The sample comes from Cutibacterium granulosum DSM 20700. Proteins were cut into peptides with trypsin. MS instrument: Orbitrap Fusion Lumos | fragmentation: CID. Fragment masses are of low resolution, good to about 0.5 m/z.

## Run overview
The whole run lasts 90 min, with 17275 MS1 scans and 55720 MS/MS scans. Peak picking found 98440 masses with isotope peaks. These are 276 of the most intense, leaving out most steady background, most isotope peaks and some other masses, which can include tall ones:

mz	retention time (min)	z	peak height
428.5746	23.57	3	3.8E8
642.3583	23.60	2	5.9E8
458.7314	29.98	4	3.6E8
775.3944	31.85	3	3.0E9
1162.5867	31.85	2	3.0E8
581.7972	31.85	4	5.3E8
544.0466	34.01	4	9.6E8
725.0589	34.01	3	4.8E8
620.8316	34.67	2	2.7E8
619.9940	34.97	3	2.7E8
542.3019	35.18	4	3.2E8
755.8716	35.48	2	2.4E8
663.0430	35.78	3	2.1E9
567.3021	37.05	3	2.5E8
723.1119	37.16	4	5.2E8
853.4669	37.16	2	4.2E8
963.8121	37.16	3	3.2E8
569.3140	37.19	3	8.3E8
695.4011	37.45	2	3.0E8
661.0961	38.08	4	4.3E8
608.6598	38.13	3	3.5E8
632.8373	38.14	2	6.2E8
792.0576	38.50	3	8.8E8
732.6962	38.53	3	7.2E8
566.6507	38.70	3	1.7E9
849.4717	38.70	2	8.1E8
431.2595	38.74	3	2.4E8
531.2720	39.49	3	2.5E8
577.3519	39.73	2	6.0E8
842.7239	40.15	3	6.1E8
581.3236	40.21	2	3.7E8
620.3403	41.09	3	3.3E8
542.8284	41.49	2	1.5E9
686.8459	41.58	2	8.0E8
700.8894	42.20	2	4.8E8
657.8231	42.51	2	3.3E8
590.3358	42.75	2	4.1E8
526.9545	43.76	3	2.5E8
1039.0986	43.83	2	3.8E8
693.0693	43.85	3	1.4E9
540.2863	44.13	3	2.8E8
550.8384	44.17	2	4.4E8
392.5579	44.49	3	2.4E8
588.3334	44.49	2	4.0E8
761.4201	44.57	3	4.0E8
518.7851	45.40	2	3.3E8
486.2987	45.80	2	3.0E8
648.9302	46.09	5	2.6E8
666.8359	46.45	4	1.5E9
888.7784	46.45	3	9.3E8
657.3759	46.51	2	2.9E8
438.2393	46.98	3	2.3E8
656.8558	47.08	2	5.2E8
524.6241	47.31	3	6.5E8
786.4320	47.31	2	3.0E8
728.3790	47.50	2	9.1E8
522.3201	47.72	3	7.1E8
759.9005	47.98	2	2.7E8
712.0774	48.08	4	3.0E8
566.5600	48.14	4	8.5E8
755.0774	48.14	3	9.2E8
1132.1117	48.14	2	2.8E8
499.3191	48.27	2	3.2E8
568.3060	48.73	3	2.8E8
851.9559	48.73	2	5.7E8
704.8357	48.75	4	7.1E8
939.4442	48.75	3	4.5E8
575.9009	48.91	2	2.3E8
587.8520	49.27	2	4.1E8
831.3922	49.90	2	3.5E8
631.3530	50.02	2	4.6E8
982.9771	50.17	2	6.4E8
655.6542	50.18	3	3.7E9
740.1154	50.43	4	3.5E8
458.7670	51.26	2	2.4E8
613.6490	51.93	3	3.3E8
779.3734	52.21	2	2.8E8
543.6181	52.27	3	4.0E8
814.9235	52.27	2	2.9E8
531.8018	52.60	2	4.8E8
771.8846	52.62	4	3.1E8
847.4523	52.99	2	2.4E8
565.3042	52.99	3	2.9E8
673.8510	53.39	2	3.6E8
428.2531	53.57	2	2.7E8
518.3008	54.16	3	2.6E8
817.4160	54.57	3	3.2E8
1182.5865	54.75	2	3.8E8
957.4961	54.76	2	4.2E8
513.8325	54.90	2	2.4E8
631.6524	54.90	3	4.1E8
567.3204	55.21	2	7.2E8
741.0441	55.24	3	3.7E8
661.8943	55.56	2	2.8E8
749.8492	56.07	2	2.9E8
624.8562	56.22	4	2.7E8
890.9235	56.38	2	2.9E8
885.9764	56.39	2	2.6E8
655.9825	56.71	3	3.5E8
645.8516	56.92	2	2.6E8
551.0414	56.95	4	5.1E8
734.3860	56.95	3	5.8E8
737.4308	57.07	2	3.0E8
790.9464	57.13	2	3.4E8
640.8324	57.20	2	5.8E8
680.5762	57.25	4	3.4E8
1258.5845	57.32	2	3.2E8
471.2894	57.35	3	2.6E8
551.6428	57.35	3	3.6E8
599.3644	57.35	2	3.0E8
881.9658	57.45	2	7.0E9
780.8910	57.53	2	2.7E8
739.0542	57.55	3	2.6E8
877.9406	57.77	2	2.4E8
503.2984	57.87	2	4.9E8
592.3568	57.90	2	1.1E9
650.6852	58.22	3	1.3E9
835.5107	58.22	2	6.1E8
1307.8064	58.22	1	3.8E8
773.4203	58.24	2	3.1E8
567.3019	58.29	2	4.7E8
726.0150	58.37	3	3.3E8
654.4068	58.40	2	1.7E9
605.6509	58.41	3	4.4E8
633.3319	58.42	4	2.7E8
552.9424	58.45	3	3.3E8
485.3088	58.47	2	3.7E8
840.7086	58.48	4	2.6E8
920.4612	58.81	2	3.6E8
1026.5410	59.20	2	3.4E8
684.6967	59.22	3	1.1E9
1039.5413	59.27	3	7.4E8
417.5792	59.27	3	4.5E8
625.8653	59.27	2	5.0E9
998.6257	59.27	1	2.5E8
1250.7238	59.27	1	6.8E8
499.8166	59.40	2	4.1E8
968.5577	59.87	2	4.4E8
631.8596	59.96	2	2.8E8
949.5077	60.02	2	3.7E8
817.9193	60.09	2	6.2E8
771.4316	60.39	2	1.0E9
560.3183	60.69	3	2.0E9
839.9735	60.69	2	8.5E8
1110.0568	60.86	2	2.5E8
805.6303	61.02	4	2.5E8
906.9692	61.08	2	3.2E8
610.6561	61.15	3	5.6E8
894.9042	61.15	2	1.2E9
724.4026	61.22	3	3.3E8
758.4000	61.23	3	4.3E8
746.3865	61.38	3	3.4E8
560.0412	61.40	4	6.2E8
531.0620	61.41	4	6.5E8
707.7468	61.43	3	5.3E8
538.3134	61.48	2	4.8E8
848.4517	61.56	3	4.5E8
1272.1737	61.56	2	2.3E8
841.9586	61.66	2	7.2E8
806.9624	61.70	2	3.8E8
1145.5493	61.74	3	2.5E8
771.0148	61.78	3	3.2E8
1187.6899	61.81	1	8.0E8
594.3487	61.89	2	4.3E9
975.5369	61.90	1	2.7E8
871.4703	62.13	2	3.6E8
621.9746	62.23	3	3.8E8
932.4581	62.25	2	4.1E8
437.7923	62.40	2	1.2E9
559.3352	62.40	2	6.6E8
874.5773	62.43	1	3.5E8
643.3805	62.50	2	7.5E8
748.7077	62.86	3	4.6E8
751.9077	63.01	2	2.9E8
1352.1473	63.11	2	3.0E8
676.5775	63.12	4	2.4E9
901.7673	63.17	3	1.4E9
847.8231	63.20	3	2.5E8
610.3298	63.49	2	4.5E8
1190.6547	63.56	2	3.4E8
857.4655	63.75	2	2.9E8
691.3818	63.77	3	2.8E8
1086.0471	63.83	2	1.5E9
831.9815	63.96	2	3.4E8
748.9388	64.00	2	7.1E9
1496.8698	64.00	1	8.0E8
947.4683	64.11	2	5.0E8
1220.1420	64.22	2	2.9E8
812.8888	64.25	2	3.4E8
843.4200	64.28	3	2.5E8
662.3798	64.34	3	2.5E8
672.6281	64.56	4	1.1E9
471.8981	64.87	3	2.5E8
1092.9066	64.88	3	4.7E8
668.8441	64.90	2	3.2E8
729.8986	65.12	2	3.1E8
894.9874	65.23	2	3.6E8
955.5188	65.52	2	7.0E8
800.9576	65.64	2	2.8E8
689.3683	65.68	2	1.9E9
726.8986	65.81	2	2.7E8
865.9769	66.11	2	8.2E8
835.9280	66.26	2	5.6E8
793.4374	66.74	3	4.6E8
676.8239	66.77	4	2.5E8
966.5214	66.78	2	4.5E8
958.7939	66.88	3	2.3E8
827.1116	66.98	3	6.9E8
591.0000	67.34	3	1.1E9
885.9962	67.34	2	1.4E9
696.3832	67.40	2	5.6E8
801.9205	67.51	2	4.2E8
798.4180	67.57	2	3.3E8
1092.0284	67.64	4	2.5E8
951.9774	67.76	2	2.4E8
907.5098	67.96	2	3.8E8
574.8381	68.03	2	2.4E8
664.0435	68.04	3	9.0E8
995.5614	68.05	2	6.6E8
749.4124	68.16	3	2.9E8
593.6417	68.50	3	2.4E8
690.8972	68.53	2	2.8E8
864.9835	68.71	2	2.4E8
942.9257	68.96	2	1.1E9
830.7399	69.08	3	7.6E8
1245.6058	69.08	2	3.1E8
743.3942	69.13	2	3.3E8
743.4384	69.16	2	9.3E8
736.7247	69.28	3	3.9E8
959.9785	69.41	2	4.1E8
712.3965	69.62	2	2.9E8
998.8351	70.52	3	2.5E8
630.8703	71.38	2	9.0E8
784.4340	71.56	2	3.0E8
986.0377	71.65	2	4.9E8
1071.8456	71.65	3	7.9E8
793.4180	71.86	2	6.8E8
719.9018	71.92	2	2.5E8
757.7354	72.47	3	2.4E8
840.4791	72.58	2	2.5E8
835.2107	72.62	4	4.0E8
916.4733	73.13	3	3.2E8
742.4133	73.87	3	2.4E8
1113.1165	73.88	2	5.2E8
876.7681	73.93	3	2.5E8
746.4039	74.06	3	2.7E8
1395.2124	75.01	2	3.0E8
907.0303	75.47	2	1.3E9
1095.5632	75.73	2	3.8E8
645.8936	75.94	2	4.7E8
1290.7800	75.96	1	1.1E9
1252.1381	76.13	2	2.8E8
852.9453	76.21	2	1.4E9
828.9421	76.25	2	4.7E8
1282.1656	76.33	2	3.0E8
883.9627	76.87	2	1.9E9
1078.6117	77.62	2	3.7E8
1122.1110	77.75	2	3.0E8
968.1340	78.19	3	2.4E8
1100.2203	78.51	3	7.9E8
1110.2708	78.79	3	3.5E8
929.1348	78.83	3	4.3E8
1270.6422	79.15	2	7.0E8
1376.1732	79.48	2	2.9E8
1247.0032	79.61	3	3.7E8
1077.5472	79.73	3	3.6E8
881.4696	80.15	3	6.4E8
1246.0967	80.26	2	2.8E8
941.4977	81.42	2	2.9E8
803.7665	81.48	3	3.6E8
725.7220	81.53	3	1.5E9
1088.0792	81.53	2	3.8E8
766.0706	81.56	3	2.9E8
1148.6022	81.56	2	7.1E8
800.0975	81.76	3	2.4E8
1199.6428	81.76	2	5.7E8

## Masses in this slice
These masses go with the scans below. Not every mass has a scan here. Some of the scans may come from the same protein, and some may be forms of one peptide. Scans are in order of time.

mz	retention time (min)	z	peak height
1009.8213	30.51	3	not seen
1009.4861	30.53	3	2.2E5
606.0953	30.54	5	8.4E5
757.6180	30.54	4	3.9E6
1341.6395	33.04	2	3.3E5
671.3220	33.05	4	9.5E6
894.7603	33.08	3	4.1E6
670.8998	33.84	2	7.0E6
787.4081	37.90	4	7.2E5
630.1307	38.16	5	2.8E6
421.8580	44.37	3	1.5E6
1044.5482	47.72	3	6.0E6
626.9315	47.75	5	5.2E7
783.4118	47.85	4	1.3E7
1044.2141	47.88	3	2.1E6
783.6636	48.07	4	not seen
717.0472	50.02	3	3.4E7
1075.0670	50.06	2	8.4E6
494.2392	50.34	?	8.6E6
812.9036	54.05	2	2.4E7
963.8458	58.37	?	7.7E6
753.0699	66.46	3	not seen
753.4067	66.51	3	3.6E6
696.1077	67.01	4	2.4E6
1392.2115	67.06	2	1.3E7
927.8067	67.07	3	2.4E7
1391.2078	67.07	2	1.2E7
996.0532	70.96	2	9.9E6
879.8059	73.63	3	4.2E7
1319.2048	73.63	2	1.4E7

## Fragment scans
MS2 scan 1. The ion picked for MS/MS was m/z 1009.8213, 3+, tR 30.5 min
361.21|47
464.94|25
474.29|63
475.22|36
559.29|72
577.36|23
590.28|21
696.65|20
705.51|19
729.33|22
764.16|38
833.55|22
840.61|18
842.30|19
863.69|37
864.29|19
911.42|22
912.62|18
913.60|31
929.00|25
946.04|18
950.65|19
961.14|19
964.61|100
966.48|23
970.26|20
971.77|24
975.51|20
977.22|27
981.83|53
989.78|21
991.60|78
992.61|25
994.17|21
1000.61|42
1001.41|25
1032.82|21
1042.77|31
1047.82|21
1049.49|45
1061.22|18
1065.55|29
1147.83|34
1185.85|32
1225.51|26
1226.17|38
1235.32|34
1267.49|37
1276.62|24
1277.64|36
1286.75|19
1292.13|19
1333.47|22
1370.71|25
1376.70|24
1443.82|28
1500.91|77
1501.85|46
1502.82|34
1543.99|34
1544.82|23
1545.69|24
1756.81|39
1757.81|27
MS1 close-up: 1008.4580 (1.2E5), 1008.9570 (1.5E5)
Peptide call: STRVDVAAQAASEVDRPAHTTGNDTDKDV selected as M+1 (0.45) or STRVDVAAQ(+0.98)AASEVDRPAHTTGNDTDKDV (0.45) or something else (0.10)
Annotation for the leading candidate: 361.21 = y3+ | 577.36 = y5+ | 863.69 = y8+ | 964.61 = y9+ | 1065.55 = y10+ | 1370.71 = y13+ | 764.16 = y14++ | 1292.13 = y25++ | 559.29 = b5+ | 729.33 = b7+ | 464.94 = b9++ | 1286.75 = b13+ | 1500.91 = b15+ | 981.83 = b19++ | 970.26 = y18-H2O++ | 1225.51 = b24++ or y24-H2O++ | 1501.85 = b15+ 13C

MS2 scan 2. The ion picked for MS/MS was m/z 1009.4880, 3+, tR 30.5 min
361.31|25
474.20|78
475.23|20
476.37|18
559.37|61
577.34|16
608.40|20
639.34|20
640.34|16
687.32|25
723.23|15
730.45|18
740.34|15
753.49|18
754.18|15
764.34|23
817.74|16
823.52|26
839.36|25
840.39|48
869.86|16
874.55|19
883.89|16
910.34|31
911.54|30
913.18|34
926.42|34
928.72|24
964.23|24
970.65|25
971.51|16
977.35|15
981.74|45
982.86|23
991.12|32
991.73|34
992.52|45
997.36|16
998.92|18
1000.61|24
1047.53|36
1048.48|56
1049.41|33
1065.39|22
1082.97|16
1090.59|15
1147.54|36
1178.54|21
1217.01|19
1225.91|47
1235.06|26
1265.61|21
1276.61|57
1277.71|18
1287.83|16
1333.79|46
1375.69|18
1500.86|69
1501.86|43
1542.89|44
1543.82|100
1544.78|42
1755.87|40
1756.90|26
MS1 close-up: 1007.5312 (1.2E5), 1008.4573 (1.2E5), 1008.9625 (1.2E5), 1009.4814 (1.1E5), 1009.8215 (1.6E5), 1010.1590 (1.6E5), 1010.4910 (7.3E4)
Peptide call: STRVDVAAQAASEVDRPAHTTGNDTDKDV (0.90)
Annotation: 361.31 = y3+ | 577.34 = y5+ | 964.23 = y9+ | 1065.39 = y10+ | 764.34 = y14++ | 1235.06 = y24++ | 823.52 = y24+++ | 559.37 = b5+ | 928.72 = b9+ | 1500.86 = b15+ | 913.18 = b18++ | 981.74 = b19++ | 1082.97 = b21++ | 1225.91 = b24++ | 1333.79 = b26++ | 970.65 = b28+++ or y18-NH3++ | 1501.86 = b15+ 13C

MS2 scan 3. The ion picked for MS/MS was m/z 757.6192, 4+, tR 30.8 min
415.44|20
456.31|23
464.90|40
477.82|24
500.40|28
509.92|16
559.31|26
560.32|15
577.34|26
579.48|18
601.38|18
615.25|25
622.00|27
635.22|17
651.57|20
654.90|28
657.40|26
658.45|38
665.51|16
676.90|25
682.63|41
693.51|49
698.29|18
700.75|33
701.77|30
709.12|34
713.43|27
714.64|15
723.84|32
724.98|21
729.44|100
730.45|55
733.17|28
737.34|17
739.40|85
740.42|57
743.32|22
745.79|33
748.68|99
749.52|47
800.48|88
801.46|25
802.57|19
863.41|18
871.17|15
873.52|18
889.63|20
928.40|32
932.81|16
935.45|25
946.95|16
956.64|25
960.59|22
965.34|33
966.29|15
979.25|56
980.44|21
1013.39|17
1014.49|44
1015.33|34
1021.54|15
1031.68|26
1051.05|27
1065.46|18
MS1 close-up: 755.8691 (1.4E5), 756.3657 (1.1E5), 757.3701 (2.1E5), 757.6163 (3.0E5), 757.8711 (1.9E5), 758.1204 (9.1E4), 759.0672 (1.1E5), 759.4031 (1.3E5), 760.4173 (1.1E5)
Peptide call: STRVDVAAQAASEVDRPAHTTGNDTDKDV selected as M+1 (0.99)
Annotation: 577.34 = y5+ | 863.41 = y8+ | 1065.46 = y10+ | 871.17 = y16++ | 935.45 = y17++ | 979.25 = y18++ | 1014.49 = y19++ | 700.75 = y20+++ | 559.31 = b5+ | 658.45 = b6+ | 729.44 = b7+ | 800.48 = b8+ | 928.40 = b9+ | 464.90 = b9++ | 500.40 = b10++ | 693.51 = b14++ | 730.45 = b7+ 13C | 801.46 = b8+ 13C

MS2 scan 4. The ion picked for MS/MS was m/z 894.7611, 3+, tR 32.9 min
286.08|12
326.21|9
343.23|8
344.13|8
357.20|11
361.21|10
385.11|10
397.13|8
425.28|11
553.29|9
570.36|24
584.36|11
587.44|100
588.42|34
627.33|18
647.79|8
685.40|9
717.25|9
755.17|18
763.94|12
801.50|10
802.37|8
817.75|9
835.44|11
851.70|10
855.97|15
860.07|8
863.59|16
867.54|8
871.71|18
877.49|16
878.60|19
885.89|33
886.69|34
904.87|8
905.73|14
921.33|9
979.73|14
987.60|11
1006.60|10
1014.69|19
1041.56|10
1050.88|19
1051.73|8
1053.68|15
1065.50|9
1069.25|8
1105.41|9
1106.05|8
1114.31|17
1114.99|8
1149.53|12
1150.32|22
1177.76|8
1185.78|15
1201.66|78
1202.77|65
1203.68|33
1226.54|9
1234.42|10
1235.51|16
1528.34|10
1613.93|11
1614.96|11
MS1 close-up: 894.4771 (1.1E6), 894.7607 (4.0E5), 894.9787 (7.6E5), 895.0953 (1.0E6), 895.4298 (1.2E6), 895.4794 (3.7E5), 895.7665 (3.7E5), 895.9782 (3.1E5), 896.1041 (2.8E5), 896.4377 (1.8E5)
Compared with scan 2, the neutral mass is about 344.18 Da lighter. Shared peaks include that scan's y3+, y10+ and y14++. Shifted by that mass, divided by the ion's charge: scan 2's b9+ to 584.36 (b6+ here), b24++ to 1053.68 (b21++ here).
Peptide call: VDVAAQAASEVDRPAHTTGNDTDKDV (0.99)
Annotation: 361.21 = y3+ | 863.59 = y8+ | 1065.50 = y10+ | 763.94 = y14++ | 1014.69 = y19++ | 1114.31 = y21++ | 1149.53 = y22++ | 1234.42 = y24++ | 385.11 = b4+ | 584.36 = b6+ | 1041.56 = b11+ | 860.07 = b17++ | 1053.68 = b21++ | 343.23 = y3-H2O+ | 344.13 = y3-NH3+ | 286.08 = a3+ | 357.20 = a4+ | 627.33 = a7+ | 855.97 = b25+++ or y25-H2O+++

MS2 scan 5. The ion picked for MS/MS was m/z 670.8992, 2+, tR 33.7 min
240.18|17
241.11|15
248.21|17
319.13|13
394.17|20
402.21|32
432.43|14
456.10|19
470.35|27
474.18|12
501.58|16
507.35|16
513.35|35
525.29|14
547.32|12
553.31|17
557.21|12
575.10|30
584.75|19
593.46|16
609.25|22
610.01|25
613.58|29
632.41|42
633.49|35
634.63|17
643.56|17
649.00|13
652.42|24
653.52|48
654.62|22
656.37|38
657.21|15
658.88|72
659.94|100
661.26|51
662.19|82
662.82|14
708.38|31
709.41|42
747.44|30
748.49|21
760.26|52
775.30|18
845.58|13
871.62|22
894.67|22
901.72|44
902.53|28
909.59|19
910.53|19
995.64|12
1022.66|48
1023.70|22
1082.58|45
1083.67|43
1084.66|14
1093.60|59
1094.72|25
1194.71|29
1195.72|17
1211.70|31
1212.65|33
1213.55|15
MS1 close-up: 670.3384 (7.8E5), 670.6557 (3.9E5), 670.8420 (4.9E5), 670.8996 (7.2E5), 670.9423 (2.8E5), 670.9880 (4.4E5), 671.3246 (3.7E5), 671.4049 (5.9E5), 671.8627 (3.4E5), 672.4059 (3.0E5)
Peptide call: DVVRPGATILATK (0.99)
Annotation: 248.21 = y2+ | 319.13 = y3+ | 432.43 = y4+ | 871.62 = y9+ | 613.58 = y12++ | 470.35 = b4+ | 909.59 = b9+ | 1022.66 = b10+ | 1093.60 = b11+ | 1194.71 = b12+ | 662.19 = precursor-H2O++ | 1023.70 = b10+ 13C | 1094.72 = b11+ 13C | 1195.72 = b12+ 13C

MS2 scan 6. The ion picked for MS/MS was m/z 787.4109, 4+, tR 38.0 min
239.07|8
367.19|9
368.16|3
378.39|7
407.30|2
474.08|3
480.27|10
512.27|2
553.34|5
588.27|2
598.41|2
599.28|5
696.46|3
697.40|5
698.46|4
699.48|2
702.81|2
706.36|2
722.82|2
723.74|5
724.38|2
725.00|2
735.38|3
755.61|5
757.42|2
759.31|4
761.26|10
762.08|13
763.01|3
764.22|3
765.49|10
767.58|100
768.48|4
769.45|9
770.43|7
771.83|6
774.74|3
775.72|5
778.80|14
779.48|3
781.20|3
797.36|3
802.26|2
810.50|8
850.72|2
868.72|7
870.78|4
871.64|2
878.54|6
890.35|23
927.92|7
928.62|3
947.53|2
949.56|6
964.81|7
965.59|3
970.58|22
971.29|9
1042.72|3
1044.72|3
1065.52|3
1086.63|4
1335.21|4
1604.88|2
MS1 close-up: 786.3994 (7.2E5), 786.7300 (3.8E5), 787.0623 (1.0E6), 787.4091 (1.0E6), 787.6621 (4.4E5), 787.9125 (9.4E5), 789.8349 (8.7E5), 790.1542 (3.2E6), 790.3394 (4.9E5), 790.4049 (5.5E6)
Peptide call: THQLPDALAIM(+15.99)AEHRPPSTPVAVVSHAER (0.99)
Annotation: 512.27 = y4+ | 599.28 = y5+ | 797.36 = y7+ | 970.58 = y18++ | 239.07 = b2+ | 367.19 = b3+ | 480.27 = b4+ | 947.53 = b9+ | 779.48 = y7-H2O+ | 949.56 = y9-H2O+ | 735.38 = a7+

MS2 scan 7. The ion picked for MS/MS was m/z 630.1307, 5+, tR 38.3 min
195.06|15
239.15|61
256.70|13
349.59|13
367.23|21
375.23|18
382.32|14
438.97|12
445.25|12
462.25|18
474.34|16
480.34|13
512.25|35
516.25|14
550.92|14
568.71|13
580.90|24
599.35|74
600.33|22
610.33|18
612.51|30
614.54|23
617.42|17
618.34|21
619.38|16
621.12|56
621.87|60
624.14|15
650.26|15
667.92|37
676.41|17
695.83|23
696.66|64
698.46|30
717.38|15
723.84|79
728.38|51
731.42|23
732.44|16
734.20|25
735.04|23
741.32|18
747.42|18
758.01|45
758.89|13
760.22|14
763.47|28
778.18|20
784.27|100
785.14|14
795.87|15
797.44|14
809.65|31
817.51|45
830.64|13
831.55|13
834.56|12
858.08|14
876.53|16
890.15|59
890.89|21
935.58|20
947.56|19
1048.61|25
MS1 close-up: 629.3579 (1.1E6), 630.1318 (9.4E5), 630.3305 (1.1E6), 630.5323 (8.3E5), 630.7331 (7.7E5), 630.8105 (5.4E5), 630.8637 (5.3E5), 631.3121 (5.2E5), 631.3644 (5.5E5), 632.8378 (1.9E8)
The same neutral mass as scan 6, at another charge and at about the same time. Recurring here: scan 6's b2+, b3+, b4+, b9+, y4+, y5+ and y7+.
Peptide call: THQLPDALAIM(+15.99)AEHRPPSTPVAVVSHAER (0.99)
Annotation: 375.23 = y3+ | 512.25 = y4+ | 256.70 = y4++ | 599.35 = y5+ | 698.46 = y6+ | 797.44 = y7+ | 723.84 = y14++ | 696.66 = y19+++ | 758.01 = y21+++ | 890.15 = y25+++ | 239.15 = b2+ | 367.23 = b3+ | 480.34 = b4+ | 763.47 = b7+ | 382.32 = b7++ | 876.53 = b8+ | 438.97 = b8++ | 947.56 = b9+ | 474.34 = b9++ | 784.27 = b22+++ | 817.51 = b23+++ | 462.25 = b4-H2O+ | 600.33 = y5+ 13C

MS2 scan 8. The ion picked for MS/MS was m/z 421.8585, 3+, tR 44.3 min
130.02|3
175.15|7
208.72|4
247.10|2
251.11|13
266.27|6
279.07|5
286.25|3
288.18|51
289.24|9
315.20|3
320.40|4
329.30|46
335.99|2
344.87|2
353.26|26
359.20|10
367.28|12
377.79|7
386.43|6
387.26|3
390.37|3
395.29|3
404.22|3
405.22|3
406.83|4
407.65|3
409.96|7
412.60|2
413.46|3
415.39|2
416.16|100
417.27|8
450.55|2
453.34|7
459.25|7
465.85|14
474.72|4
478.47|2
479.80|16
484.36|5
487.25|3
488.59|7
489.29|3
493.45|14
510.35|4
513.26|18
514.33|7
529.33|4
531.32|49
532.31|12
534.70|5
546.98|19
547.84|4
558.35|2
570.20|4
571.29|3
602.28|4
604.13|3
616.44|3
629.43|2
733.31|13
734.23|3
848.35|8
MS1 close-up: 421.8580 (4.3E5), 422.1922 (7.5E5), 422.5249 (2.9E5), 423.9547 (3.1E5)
Peptide call: DYHWMDGAIR (0.99)
Annotation: 175.15 = y1+ | 288.18 = y2+ | 359.20 = y3+ | 531.32 = y5+ | 266.27 = y5++ | 493.45 = y8++ | 329.30 = y8+++ | 279.07 = b2+ | 602.28 = b4+ | 733.31 = b5+ | 367.28 = b5++ | 513.26 = y5-H2O+ | 479.80 = b8-H2O++ | 251.11 = a2+ | 514.33 = y5-H2O+ 13C | 532.31 = y5+ 13C | 734.23 = b5+ 13C

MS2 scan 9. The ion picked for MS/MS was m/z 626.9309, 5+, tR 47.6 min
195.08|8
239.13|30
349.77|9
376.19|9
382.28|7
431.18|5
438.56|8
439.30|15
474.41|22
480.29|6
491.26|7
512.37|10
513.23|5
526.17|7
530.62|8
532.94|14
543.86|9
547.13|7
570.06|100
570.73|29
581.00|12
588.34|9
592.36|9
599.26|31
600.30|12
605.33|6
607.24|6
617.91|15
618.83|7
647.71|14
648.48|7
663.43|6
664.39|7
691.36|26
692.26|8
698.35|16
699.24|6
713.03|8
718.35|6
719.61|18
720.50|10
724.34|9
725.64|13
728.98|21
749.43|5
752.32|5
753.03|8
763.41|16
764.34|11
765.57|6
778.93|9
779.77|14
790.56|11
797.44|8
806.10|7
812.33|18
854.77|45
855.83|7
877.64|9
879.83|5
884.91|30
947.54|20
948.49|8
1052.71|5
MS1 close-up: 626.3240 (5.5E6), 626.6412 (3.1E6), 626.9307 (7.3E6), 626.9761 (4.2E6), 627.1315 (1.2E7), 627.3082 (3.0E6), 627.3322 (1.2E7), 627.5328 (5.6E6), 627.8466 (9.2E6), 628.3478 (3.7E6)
Compared with scan 6, the neutral mass is about 16.00 Da lighter. The peaks in common include that scan's b2+, b4+, b9+, y4+, y5+ and y7+.
Peptide call: THQLPDALAIMAEHRPPSTPVAVVSHAER (0.99)
Annotation: 512.37 = y4+ | 599.26 = y5+ | 698.35 = y6+ | 349.77 = y6++ | 797.44 = y7+ | 532.94 = y10++ | 724.34 = y14++ | 581.00 = y16+++ | 691.36 = y19+++ | 728.98 = y20+++ | 884.91 = y25+++ | 239.13 = b2+ | 480.29 = b4+ | 763.41 = b7+ | 382.28 = b7++ | 947.54 = b9+ | 474.41 = b9++ | 778.93 = b22+++ | 664.39 = a6+ | 600.30 = y5+ 13C | 699.24 = y6+ 13C | 948.49 = b9+ 13C

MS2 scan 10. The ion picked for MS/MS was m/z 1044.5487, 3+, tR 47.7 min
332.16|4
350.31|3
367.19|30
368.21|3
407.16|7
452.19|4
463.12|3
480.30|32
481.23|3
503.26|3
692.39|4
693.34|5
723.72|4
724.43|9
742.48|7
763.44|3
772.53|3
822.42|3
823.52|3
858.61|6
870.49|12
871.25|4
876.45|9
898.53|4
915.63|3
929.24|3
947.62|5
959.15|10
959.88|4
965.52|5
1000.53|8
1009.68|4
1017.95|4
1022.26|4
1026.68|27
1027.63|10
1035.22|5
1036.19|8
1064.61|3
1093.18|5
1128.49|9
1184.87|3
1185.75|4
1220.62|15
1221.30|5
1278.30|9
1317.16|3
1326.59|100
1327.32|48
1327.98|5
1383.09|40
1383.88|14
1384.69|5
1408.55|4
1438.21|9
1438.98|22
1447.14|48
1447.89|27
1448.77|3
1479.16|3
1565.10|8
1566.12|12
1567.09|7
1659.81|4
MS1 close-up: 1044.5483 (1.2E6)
Peptide call: THQLPDALAIMAEHRPPSTPVAVVSHAER selected as M+1 (0.90)
Annotation: 1064.61 = y10+ | 870.49 = y16++ | 1036.19 = y19++ | 1128.49 = y21++ | 1184.87 = y22++ | 1220.62 = y23++ | 1326.59 = y25++ | 1383.09 = y26++ | 1447.14 = y27++ | 367.19 = b3+ | 480.30 = b4+ | 692.39 = b6+ | 763.44 = b7+ | 876.45 = b8+ | 947.62 = b9+ | 858.61 = b8-H2O+ | 1438.21 = y27-H2O++ or y27-NH3++ | 368.21 = b3+ 13C | 481.23 = b4+ 13C

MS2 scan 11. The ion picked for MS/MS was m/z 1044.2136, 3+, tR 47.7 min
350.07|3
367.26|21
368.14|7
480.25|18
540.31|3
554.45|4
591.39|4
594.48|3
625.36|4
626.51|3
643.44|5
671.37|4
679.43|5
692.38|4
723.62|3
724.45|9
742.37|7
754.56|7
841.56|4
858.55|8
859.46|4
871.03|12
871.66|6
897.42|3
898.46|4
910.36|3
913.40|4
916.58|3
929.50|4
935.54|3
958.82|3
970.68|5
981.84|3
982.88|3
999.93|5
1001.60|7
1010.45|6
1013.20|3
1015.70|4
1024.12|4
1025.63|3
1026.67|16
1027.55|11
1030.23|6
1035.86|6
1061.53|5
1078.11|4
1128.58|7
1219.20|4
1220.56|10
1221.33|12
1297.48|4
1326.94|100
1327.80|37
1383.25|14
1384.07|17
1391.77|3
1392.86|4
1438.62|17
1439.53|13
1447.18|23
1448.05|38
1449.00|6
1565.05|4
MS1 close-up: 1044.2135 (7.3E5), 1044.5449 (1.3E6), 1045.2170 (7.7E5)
Compared with scan 6, the neutral mass is about 16.00 Da lighter. Shared peaks include that scan's b3+, b4+ and y18++.
Peptide call: THQLPDALAIMAEHRPPSTPVAVVSHAER (0.90)
Annotation: 970.68 = y18++ | 1220.56 = y23++ | 1447.18 = y27++ | 367.26 = b3+ | 480.25 = b4+ | 692.38 = b6+ | 1391.77 = b13+ | 858.55 = b8-H2O+ | 929.50 = b9-H2O+ | 368.14 = b3+ 13C | 1392.86 = b13+ 13C

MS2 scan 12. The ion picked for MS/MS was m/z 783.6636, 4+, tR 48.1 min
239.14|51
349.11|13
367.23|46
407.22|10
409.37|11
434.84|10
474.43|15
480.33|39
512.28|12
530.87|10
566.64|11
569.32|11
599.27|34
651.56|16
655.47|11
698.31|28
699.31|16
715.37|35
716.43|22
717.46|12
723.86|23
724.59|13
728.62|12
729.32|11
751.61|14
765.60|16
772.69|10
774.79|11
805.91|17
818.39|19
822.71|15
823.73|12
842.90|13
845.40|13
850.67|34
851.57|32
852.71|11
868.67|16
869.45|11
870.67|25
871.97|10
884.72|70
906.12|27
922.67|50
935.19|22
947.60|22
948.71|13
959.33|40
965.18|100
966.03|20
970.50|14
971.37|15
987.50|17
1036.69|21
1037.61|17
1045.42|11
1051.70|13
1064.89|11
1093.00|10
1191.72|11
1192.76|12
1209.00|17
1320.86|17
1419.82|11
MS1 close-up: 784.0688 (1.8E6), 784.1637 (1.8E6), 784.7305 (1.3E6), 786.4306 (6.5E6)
Peptide call: THQLPDALAIMAEHRPPSTPVAVVSHAER selected as M+1 (0.99)
Annotation: 512.28 = y4+ | 599.27 = y5+ | 698.31 = y6+ | 434.84 = y8++ | 723.86 = y14++ | 870.67 = y16++ | 935.19 = y17++ | 970.50 = y18++ | 884.72 = y25+++ | 965.18 = y27+++ | 239.14 = b2+ | 367.23 = b3+ | 480.33 = b4+ | 947.60 = b9+ | 474.43 = b9++ | 530.87 = b10++ | 1191.72 = b11+ | 842.90 = b15++ | 699.31 = y6+ 13C | 948.71 = b9+ 13C

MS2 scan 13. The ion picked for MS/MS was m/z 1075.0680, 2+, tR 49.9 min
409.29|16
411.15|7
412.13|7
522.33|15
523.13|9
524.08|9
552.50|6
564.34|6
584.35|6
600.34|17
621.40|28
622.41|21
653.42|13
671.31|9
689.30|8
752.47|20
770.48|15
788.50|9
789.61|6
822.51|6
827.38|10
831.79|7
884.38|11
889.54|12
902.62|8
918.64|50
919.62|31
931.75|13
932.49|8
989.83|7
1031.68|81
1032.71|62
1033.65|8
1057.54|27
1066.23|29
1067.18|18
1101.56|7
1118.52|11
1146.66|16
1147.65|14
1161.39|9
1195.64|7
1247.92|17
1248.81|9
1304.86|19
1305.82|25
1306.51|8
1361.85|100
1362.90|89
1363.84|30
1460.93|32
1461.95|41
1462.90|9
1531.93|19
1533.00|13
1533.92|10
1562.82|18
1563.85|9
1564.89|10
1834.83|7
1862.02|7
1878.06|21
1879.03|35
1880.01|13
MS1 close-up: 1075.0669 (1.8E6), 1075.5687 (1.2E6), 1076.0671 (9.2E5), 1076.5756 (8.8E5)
Peptide call: TADAASTAVGGTDLPTVVLHPR (0.99)
Annotation: 409.29 = y3+ | 522.33 = y4+ | 621.40 = y5+ | 918.64 = y8+ | 1031.68 = y9+ | 1146.66 = y10+ | 1247.92 = y11+ | 1304.86 = y12+ | 1361.85 = y13+ | 1460.93 = y14+ | 1531.93 = y15+ | 1862.02 = y19+ | 931.75 = y19++ | 689.30 = b8+ | 788.50 = b9+ | 902.62 = b11+ | 1118.52 = b13+ | 1878.06 = b20+ | 412.13 = b5-H2O+ | 600.34 = b7-H2O+ | 671.31 = b8-H2O+ | 770.48 = b9-H2O+ | 827.38 = b10-H2O+ | 1101.56 = b13-NH3+ | 1066.23 = precursor-H2O++ | 919.62 = y8+ 13C | 1032.71 = y9+ 13C | 1248.81 = y11+ 13C | 1362.90 = y13+ 13C | 1533.00 = y15+ 13C

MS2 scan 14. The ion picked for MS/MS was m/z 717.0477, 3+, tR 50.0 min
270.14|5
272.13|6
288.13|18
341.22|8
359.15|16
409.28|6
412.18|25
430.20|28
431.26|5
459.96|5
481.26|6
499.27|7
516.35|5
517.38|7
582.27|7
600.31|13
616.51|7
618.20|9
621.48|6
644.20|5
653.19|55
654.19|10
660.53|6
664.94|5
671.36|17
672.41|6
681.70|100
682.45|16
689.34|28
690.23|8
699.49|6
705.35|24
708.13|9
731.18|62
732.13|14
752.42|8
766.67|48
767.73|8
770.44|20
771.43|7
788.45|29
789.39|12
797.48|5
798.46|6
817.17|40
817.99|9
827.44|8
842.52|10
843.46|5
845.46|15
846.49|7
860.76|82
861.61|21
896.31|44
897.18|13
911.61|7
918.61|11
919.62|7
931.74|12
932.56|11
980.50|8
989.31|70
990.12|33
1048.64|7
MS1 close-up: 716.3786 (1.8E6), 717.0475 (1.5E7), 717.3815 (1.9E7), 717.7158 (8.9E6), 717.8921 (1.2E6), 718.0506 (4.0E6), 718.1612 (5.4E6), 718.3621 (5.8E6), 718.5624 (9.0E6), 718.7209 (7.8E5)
Same neutral mass as scan 13, in a different charge state and at about the same time. The peaks in common include that scan's b8+, b9+, y3+, y5+, y8+ and y19++.
Peptide call: TADAASTAVGGTDLPTVVLHPR (0.99)
Annotation: 272.13 = y2+ | 409.28 = y3+ | 621.48 = y5+ | 918.61 = y8+ | 459.96 = y8++ | 516.35 = y9++ | 653.19 = y12++ | 681.70 = y13++ | 731.18 = y14++ | 766.67 = y15++ | 817.17 = y16++ | 860.76 = y17++ | 896.31 = y18++ | 931.74 = y19++ | 989.31 = y20++ | 288.13 = b3+ | 359.15 = b4+ | 430.20 = b5+ | 517.38 = b6+ | 618.20 = b7+ | 689.34 = b8+ | 788.45 = b9+ | 845.46 = b10+ | 664.94 = b15++ | 270.14 = b3-H2O+ | 341.22 = b4-H2O+ | 412.18 = b5-H2O+ | 499.27 = b6-H2O+ | 600.31 = b7-H2O+ | 671.36 = b8-H2O+ | 770.44 = b9-H2O+ | 827.44 = b10-H2O+ | 431.26 = b5+ 13C | 690.23 = b8+ 13C | 771.43 = b9-H2O+ 13C | 789.39 = b9+ 13C | 846.49 = b10+ 13C | 919.62 = y8+ 13C

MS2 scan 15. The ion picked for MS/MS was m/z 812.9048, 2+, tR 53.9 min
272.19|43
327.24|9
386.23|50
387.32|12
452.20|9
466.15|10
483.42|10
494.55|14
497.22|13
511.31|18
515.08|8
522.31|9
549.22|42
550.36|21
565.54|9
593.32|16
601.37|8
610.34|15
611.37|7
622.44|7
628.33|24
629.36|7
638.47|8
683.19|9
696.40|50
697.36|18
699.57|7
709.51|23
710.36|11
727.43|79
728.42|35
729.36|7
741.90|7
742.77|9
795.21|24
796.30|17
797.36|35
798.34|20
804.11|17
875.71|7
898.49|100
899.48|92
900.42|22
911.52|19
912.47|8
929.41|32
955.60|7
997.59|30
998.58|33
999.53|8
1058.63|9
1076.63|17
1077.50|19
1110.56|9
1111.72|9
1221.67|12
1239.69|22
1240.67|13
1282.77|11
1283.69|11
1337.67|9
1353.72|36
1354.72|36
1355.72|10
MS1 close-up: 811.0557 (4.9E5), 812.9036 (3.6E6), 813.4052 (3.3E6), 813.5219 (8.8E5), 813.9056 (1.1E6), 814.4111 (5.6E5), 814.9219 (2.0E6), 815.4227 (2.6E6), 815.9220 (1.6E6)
Peptide call: AAAEGDLVTTFYNPR (0.99)
Annotation: 272.19 = y2+ | 386.23 = y3+ | 549.22 = y4+ | 696.40 = y5+ | 797.36 = y6+ | 898.49 = y7+ | 997.59 = y8+ | 1110.56 = y9+ | 1282.77 = y11+ | 741.90 = y13++ | 628.33 = b7+ | 727.43 = b8+ | 929.41 = b10+ | 1076.63 = b11+ | 1239.69 = b12+ | 1353.72 = b13+ | 497.22 = b6-H2O+ | 610.34 = b7-H2O+ | 911.52 = b10-H2O+ | 1058.63 = b11-H2O+ | 1221.67 = b12-H2O+ | 804.11 = precursor-H2O++ | 387.32 = y3+ 13C | 550.36 = y4+ 13C | 611.37 = b7-H2O+ 13C | 629.36 = b7+ 13C | 697.36 = y5+ 13C | 728.42 = b8+ 13C | 798.34 = y6+ 13C | 912.47 = b10-H2O+ 13C | 1240.67 = b12+ 13C | 1283.69 = y11+ 13C | 1354.72 = b13+ 13C

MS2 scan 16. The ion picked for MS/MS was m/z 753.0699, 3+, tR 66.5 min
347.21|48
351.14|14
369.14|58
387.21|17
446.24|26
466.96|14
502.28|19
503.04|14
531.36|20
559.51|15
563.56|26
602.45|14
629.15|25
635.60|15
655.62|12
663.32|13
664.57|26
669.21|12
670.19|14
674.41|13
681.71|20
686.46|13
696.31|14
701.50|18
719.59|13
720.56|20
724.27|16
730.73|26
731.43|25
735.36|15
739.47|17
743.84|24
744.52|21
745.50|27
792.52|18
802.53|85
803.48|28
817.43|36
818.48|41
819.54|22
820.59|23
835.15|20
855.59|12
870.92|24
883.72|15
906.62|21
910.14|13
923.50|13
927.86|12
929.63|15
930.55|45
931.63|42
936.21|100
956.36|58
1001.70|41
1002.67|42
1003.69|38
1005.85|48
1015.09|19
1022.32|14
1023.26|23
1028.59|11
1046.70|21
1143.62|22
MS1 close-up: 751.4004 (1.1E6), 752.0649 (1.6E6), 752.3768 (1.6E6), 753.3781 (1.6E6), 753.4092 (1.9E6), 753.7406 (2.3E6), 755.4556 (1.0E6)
Peptide call: EVGTPSVSEASVLAQGADLVVTK (0.99)
Annotation: 347.21 = y3+ | 446.24 = y4+ | 559.51 = y5+ | 674.41 = y6+ | 745.50 = y7+ | 802.53 = y8+ | 930.55 = y9+ | 1001.70 = y10+ | 686.46 = y14++ | 936.21 = y19++ | 1015.09 = y21++ | 387.21 = b4+ | 1143.62 = b12+ | 629.15 = b13++ | 664.57 = b14++ | 792.52 = b17++ | 906.62 = b19++ | 956.36 = b20++ | 1005.85 = b21++ | 719.59 = b15-H2O++ | 803.48 = y8+ 13C

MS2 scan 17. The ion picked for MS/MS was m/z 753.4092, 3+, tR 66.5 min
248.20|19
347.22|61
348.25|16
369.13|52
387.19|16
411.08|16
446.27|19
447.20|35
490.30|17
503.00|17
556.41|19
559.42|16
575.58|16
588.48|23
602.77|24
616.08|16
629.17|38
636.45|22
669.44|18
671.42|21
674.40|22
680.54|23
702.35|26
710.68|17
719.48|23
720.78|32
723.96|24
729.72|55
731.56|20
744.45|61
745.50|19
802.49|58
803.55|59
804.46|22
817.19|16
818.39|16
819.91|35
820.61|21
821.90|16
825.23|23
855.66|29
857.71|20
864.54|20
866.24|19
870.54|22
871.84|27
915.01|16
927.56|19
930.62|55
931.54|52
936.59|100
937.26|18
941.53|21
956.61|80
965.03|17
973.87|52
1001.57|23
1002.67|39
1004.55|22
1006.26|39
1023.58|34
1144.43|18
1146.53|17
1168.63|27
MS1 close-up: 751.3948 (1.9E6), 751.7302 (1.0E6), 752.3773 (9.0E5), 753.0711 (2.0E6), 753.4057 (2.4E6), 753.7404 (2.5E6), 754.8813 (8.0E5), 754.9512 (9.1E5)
Compared with scan 16, this peptide measures about 1.02 Da heavier. The peaks in common include that scan's b20++, b21++, y3+, y4+, y5+, y6+, y8+ and y19++.
Peptide call: EVGTPSVSEASVLAQ(+0.98)GADLVVTK (0.75) or EVGTPSVSEASVLAQGADLVVTK selected as M+1 (0.15)
Annotation for the leading candidate: 248.20 = y2+ | 347.22 = y3+ | 446.27 = y4+ | 559.42 = y5+ | 674.40 = y6+ | 802.49 = y8+ | 1002.67 = y10+ | 936.59 = y19++ | 387.19 = b4+ | 629.17 = b13++ | 956.61 = b20++ | 1006.26 = b21++ | 369.13 = b4-H2O+

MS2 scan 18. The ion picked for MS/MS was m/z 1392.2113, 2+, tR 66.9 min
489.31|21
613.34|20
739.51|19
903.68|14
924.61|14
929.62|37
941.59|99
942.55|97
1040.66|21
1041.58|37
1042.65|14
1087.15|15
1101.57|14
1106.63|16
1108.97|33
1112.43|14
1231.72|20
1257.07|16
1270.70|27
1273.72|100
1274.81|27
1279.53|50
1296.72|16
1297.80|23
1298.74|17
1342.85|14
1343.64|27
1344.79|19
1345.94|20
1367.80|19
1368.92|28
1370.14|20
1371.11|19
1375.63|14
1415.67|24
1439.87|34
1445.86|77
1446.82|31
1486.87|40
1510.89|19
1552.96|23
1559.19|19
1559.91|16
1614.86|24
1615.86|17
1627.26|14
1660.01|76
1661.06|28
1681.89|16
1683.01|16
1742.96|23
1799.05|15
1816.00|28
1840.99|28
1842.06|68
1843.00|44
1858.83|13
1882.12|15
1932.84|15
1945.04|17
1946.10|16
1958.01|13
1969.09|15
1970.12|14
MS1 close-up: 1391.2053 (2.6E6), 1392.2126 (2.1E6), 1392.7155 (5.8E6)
Peptide call: GLEYLTHSAEELAAQ(+0.98)QVPTPSDVVAR selected as M+1 (0.55) or GLEYLTHSAEELAAQQ(+0.98)VPTPSDVVAR selected as M+1 (0.10) or something else (0.35)
Annotation for the leading candidate: 941.59 = y9+ | 1040.66 = y10+ | 1297.80 = y12+ | 1368.92 = y13+ | 1439.87 = y14+ | 1552.96 = y15+ | 1681.89 = y16+ | 1882.12 = y18+ | 1969.09 = y19+ | 1101.57 = b10+ | 1343.64 = b12+ | 1614.86 = b15+ | 1742.96 = b16+ | 1842.06 = b17+ | 924.61 = y9-NH3+ | 1298.74 = y12+ 13C | 1344.79 = b12+ 13C | 1615.86 = b15+ 13C | 1683.01 = y16+ 13C | 1843.00 = b17+ 13C | 1970.12 = y19+ 13C

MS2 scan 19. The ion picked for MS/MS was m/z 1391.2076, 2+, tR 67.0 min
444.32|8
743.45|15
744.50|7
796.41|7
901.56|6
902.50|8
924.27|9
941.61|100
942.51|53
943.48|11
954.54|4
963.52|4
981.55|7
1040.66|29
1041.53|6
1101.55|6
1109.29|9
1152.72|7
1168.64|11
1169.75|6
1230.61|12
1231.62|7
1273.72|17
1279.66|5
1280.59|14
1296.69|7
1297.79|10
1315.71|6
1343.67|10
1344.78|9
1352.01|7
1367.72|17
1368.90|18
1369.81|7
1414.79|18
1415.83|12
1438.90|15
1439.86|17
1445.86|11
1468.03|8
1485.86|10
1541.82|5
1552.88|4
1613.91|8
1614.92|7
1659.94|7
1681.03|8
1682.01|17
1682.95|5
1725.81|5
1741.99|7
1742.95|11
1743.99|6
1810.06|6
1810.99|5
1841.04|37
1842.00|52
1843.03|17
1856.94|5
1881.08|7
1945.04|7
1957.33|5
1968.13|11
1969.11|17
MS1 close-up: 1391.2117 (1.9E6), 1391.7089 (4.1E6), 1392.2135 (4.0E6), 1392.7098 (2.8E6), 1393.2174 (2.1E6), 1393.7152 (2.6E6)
Peptide call: GLEYLTHSAEELAAQQVPTPSDVVAR (0.99)
Annotation: 444.32 = y4+ | 743.45 = y7+ | 941.61 = y9+ | 1040.66 = y10+ | 1168.64 = y11+ | 1296.69 = y12+ | 1367.72 = y13+ | 1438.90 = y14+ | 1681.03 = y16+ | 1810.06 = y17+ | 1881.08 = y18+ | 1968.13 = y19+ | 901.56 = b8+ | 1101.55 = b10+ | 1230.61 = b11+ | 1343.67 = b12+ | 1414.79 = b13+ | 1485.86 = b14+ | 1613.91 = b15+ | 1741.99 = b16+ | 1841.04 = b17+ | 1279.66 = y12-NH3+ | 796.41 = b7-H2O+ | 954.54 = b9-H2O+ | 1315.71 = a12+ | 744.50 = y7+ 13C | 942.51 = y9+ 13C | 1041.53 = y10+ 13C | 1169.75 = y11+ 13C | 1231.62 = b11+ 13C | 1344.78 = b12+ 13C | 1368.90 = y13+ 13C | 1415.83 = b13+ 13C | 1614.92 = b15+ 13C | 1810.99 = y17+ 13C | 1842.00 = b17+ 13C

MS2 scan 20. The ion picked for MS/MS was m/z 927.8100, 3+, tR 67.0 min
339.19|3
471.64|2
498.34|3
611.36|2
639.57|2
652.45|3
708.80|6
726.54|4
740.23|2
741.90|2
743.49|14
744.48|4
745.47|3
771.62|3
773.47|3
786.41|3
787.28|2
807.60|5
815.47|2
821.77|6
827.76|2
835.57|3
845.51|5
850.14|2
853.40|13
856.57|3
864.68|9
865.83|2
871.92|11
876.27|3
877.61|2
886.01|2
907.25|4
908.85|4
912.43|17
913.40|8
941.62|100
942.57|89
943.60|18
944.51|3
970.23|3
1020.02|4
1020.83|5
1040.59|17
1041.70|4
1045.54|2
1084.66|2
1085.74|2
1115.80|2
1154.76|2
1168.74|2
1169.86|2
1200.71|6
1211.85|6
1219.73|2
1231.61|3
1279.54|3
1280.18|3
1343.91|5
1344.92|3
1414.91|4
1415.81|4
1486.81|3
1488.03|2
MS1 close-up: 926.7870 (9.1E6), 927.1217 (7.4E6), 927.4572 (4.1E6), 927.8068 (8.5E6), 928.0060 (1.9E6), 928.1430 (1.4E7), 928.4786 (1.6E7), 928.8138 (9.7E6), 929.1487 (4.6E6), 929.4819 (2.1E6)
Same neutral mass as scan 19, in a different charge state and at about the same time. Shared peaks include that scan's b12+, b13+, y7+, y9+, y10+ and y11+.
Peptide call: GLEYLTHSAEELAAQQVPTPSDVVAR (0.90)
Annotation: 743.49 = y7+ | 941.62 = y9+ | 1040.59 = y10+ | 1168.74 = y11+ | 1343.91 = b12+ | 1414.91 = b13+ | 807.60 = b15++ | 871.92 = b16++ | 1169.86 = b22++ | 912.43 = b17-H2O++ or b17-NH3++ | 744.48 = y7+ 13C | 1041.70 = y10+ 13C | 1344.92 = b12+ 13C

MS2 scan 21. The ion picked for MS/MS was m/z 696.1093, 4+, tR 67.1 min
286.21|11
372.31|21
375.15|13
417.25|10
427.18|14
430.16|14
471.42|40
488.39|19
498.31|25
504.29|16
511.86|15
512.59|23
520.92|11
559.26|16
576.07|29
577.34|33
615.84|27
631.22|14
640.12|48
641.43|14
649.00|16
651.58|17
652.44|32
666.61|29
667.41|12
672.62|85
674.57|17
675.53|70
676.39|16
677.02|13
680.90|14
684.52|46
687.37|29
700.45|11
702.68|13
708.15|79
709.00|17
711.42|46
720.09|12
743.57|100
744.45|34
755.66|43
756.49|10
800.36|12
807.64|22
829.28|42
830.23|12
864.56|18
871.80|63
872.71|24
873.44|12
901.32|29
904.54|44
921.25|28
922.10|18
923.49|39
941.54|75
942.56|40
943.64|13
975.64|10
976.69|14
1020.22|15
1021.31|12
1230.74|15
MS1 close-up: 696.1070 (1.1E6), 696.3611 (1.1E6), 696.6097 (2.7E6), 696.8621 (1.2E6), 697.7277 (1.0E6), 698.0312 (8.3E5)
The same neutral mass as scan 20, in a different charge state and at about the same time. Recurring here: that scan's b15++, b16++ and y9+.
Peptide call: GLEYLTHSAEELAAQQVPTPSDVVAR (0.90)
Annotation: 559.26 = y5+ | 372.31 = y7++ | 941.54 = y9+ | 471.42 = y9++ | 520.92 = y10++ | 649.00 = y12++ | 684.52 = y13++ | 720.09 = y14++ | 901.32 = b8+ | 615.84 = b11++ | 672.62 = b12++ | 708.15 = b13++ | 807.64 = b15++ | 871.80 = b16++ | 921.25 = b17++ | 1020.22 = b19++ | 873.44 = a8+ | 743.57 = b14++ or y7+ | 942.56 = y9+ 13C

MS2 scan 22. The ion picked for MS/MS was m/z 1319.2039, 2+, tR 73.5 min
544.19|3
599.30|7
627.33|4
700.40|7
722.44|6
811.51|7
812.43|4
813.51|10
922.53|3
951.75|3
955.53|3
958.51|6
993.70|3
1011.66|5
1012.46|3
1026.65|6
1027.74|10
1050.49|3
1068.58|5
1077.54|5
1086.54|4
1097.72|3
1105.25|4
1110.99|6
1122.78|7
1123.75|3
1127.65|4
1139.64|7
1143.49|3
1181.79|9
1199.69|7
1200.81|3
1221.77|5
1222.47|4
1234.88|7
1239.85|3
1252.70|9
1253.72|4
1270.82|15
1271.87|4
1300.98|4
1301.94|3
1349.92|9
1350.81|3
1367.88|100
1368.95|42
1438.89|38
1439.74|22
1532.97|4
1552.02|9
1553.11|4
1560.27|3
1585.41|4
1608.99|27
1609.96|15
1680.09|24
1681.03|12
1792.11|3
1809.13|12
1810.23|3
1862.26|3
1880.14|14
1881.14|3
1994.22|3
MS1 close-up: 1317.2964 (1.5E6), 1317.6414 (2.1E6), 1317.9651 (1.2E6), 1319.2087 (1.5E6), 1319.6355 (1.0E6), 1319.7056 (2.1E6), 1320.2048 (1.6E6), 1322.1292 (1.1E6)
Peptide call: SLLDDTLAEAGLAPGSVTILTSHEVK (0.99)
Annotation: 599.30 = y5+ | 700.40 = y6+ | 813.51 = y7+ | 1027.74 = y9+ | 1367.88 = y13+ | 1438.89 = y14+ | 1552.02 = y15+ | 1608.99 = y16+ | 1680.09 = y17+ | 1809.13 = y18+ | 1880.14 = y19+ | 1105.25 = y22++ | 958.51 = b9+ | 1086.54 = b11+ | 1199.69 = b12+ | 1792.11 = y18-NH3+ | 1862.26 = y19-H2O+ | 627.33 = b6-H2O+ | 811.51 = b8-H2O+ | 1011.66 = b10-H2O+ | 1068.58 = b11-H2O+ | 1181.79 = b12-H2O+ | 1252.70 = b13-H2O+ | 1270.82 = y12+ or b13+ | 1349.92 = y13-H2O+ or b14-H2O+ | 812.43 = b8-H2O+ 13C | 1012.46 = b10-H2O+ 13C | 1200.81 = b12+ 13C | 1368.95 = y13+ 13C | 1439.74 = y14+ 13C | 1553.11 = y15+ 13C | 1609.96 = y16+ 13C | 1681.03 = y17+ 13C | 1810.23 = y18+ 13C | 1881.14 = y19+ 13C

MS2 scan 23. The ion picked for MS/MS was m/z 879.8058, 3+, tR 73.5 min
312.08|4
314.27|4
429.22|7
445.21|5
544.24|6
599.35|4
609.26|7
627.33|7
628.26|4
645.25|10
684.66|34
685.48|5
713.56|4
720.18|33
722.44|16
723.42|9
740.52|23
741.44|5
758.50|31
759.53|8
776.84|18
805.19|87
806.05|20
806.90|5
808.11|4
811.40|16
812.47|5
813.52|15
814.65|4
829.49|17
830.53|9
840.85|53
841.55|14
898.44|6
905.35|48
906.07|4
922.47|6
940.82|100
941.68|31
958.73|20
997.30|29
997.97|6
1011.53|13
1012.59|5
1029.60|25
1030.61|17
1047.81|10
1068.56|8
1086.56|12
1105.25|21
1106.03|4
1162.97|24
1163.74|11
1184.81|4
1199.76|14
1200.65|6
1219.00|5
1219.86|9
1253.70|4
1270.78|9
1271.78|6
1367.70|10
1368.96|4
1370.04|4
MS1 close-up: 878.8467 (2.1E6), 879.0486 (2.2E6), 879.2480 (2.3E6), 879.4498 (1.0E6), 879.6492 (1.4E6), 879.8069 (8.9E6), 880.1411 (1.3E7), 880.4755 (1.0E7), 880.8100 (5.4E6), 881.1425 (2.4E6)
The same neutral mass as scan 22, in a different charge state and at about the same time. The peaks in common include scan 22's b11+, b12+, y5+, y7+ and y22++.
Peptide call: SLLDDTLAEAGLAPGSVTILTSHEVK (0.99)
Annotation: 599.35 = y5+ | 813.52 = y7+ | 1270.78 = y12+ | 720.18 = y14++ | 776.84 = y15++ | 805.19 = y16++ | 840.85 = y17++ | 905.35 = y18++ | 940.82 = y19++ | 997.30 = y20++ | 1047.81 = y21++ | 1105.25 = y22++ | 1162.97 = y23++ | 314.27 = b3+ | 429.22 = b4+ | 544.24 = b5+ | 645.25 = b6+ | 758.50 = b7+ | 829.49 = b8+ | 1029.60 = b10+ | 1086.56 = b11+ | 1199.76 = b12+ | 1253.70 = y12-NH3+ | 740.52 = b7-H2O+ | 811.40 = b8-H2O+ | 1011.53 = b10-H2O+ | 1068.56 = b11-H2O+ | 684.66 = y13++ or b14++ | 1367.70 = b14+ or y13+ | 741.44 = b7-H2O+ 13C | 759.53 = b7+ 13C | 812.47 = b8-H2O+ 13C | 814.65 = y7+ 13C | 830.53 = b8+ 13C | 1012.59 = b10-H2O+ 13C | 1030.61 = b10+ 13C | 1200.65 = b12+ 13C | 1271.78 = y12+ 13C

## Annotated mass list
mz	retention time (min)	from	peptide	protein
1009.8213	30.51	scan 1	STRVDVAAQAASEVDRPAHTTGNDTDKDV selected as M+1 (uncertain)	Tetrapyrrole methylase (A0A9X5R112)
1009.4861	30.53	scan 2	STRVDVAAQAASEVDRPAHTTGNDTDKDV	Tetrapyrrole methylase (A0A9X5R112)
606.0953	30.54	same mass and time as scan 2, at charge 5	STRVDVAAQAASEVDRPAHTTGNDTDKDV	Tetrapyrrole methylase (A0A9X5R112)
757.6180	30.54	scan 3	STRVDVAAQAASEVDRPAHTTGNDTDKDV selected as M+1	Tetrapyrrole methylase (A0A9X5R112)
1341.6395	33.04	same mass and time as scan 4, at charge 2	VDVAAQAASEVDRPAHTTGNDTDKDV	Tetrapyrrole methylase (A0A9X5R112)
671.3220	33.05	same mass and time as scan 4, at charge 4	VDVAAQAASEVDRPAHTTGNDTDKDV	Tetrapyrrole methylase (A0A9X5R112)
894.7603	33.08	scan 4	VDVAAQAASEVDRPAHTTGNDTDKDV	Tetrapyrrole methylase (A0A9X5R112)
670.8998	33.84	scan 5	DVVRPGATILATK	Tetrapyrrole methylase (A0A9X5R112)
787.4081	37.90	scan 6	THQLPDALAIM(+15.99)AEHRPPSTPVAVVSHAER	Tetrapyrrole methylase (A0A9X5R112)
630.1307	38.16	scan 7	THQLPDALAIM(+15.99)AEHRPPSTPVAVVSHAER	Tetrapyrrole methylase (A0A9X5R112)
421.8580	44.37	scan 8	DYHWMDGAIR	Tetrapyrrole methylase (A0A9X5R112)
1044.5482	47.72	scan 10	THQLPDALAIMAEHRPPSTPVAVVSHAER selected as M+1	Tetrapyrrole methylase (A0A9X5R112)
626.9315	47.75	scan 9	THQLPDALAIMAEHRPPSTPVAVVSHAER	Tetrapyrrole methylase (A0A9X5R112)
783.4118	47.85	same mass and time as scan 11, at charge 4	THQLPDALAIMAEHRPPSTPVAVVSHAER	Tetrapyrrole methylase (A0A9X5R112)
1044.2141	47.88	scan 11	THQLPDALAIMAEHRPPSTPVAVVSHAER	Tetrapyrrole methylase (A0A9X5R112)
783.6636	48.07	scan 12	THQLPDALAIMAEHRPPSTPVAVVSHAER selected as M+1	Tetrapyrrole methylase (A0A9X5R112)
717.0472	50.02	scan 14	TADAASTAVGGTDLPTVVLHPR	Tetrapyrrole methylase (A0A9X5R112)
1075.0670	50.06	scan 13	TADAASTAVGGTDLPTVVLHPR	Tetrapyrrole methylase (A0A9X5R112)
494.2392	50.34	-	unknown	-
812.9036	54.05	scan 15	AAAEGDLVTTFYNPR	Tetrapyrrole methylase (A0A9X5R112)
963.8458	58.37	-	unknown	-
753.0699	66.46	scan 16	EVGTPSVSEASVLAQGADLVVTK	Tetrapyrrole methylase (A0A9X5R112)
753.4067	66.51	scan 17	EVGTPSVSEASVLAQ(+0.98)GADLVVTK (uncertain)	Tetrapyrrole methylase (A0A9X5R112)
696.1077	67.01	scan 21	GLEYLTHSAEELAAQQVPTPSDVVAR	Tetrapyrrole methylase (A0A9X5R112)
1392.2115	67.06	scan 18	GLEYLTHSAEELAAQ(+0.98)QVPTPSDVVAR selected as M+1 (uncertain)	Tetrapyrrole methylase (A0A9X5R112), if the peptide is right
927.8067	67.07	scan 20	GLEYLTHSAEELAAQQVPTPSDVVAR	Tetrapyrrole methylase (A0A9X5R112)
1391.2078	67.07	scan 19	GLEYLTHSAEELAAQQVPTPSDVVAR	Tetrapyrrole methylase (A0A9X5R112)
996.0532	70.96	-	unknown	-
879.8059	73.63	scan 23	SLLDDTLAEAGLAPGSVTILTSHEVK	Tetrapyrrole methylase (A0A9X5R112)
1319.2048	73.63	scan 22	SLLDDTLAEAGLAPGSVTILTSHEVK	Tetrapyrrole methylase (A0A9X5R112)

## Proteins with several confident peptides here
- Scans 1, 2, 3, 4, 5, 6, 7, 8, 9, 10, 11, 12, 13, 14, 15, 16, 17, 19, 20, 21, 22 and 23: 10 peptides of Tetrapyrrole methylase (L860_07505, A0A9X5R112). These scans cover residues 421-442, 461-486, 500-548, 606-618, 711-725, 730-758, 806-815 and 843-871 of its 871 residues. Scan 18 may belong here too.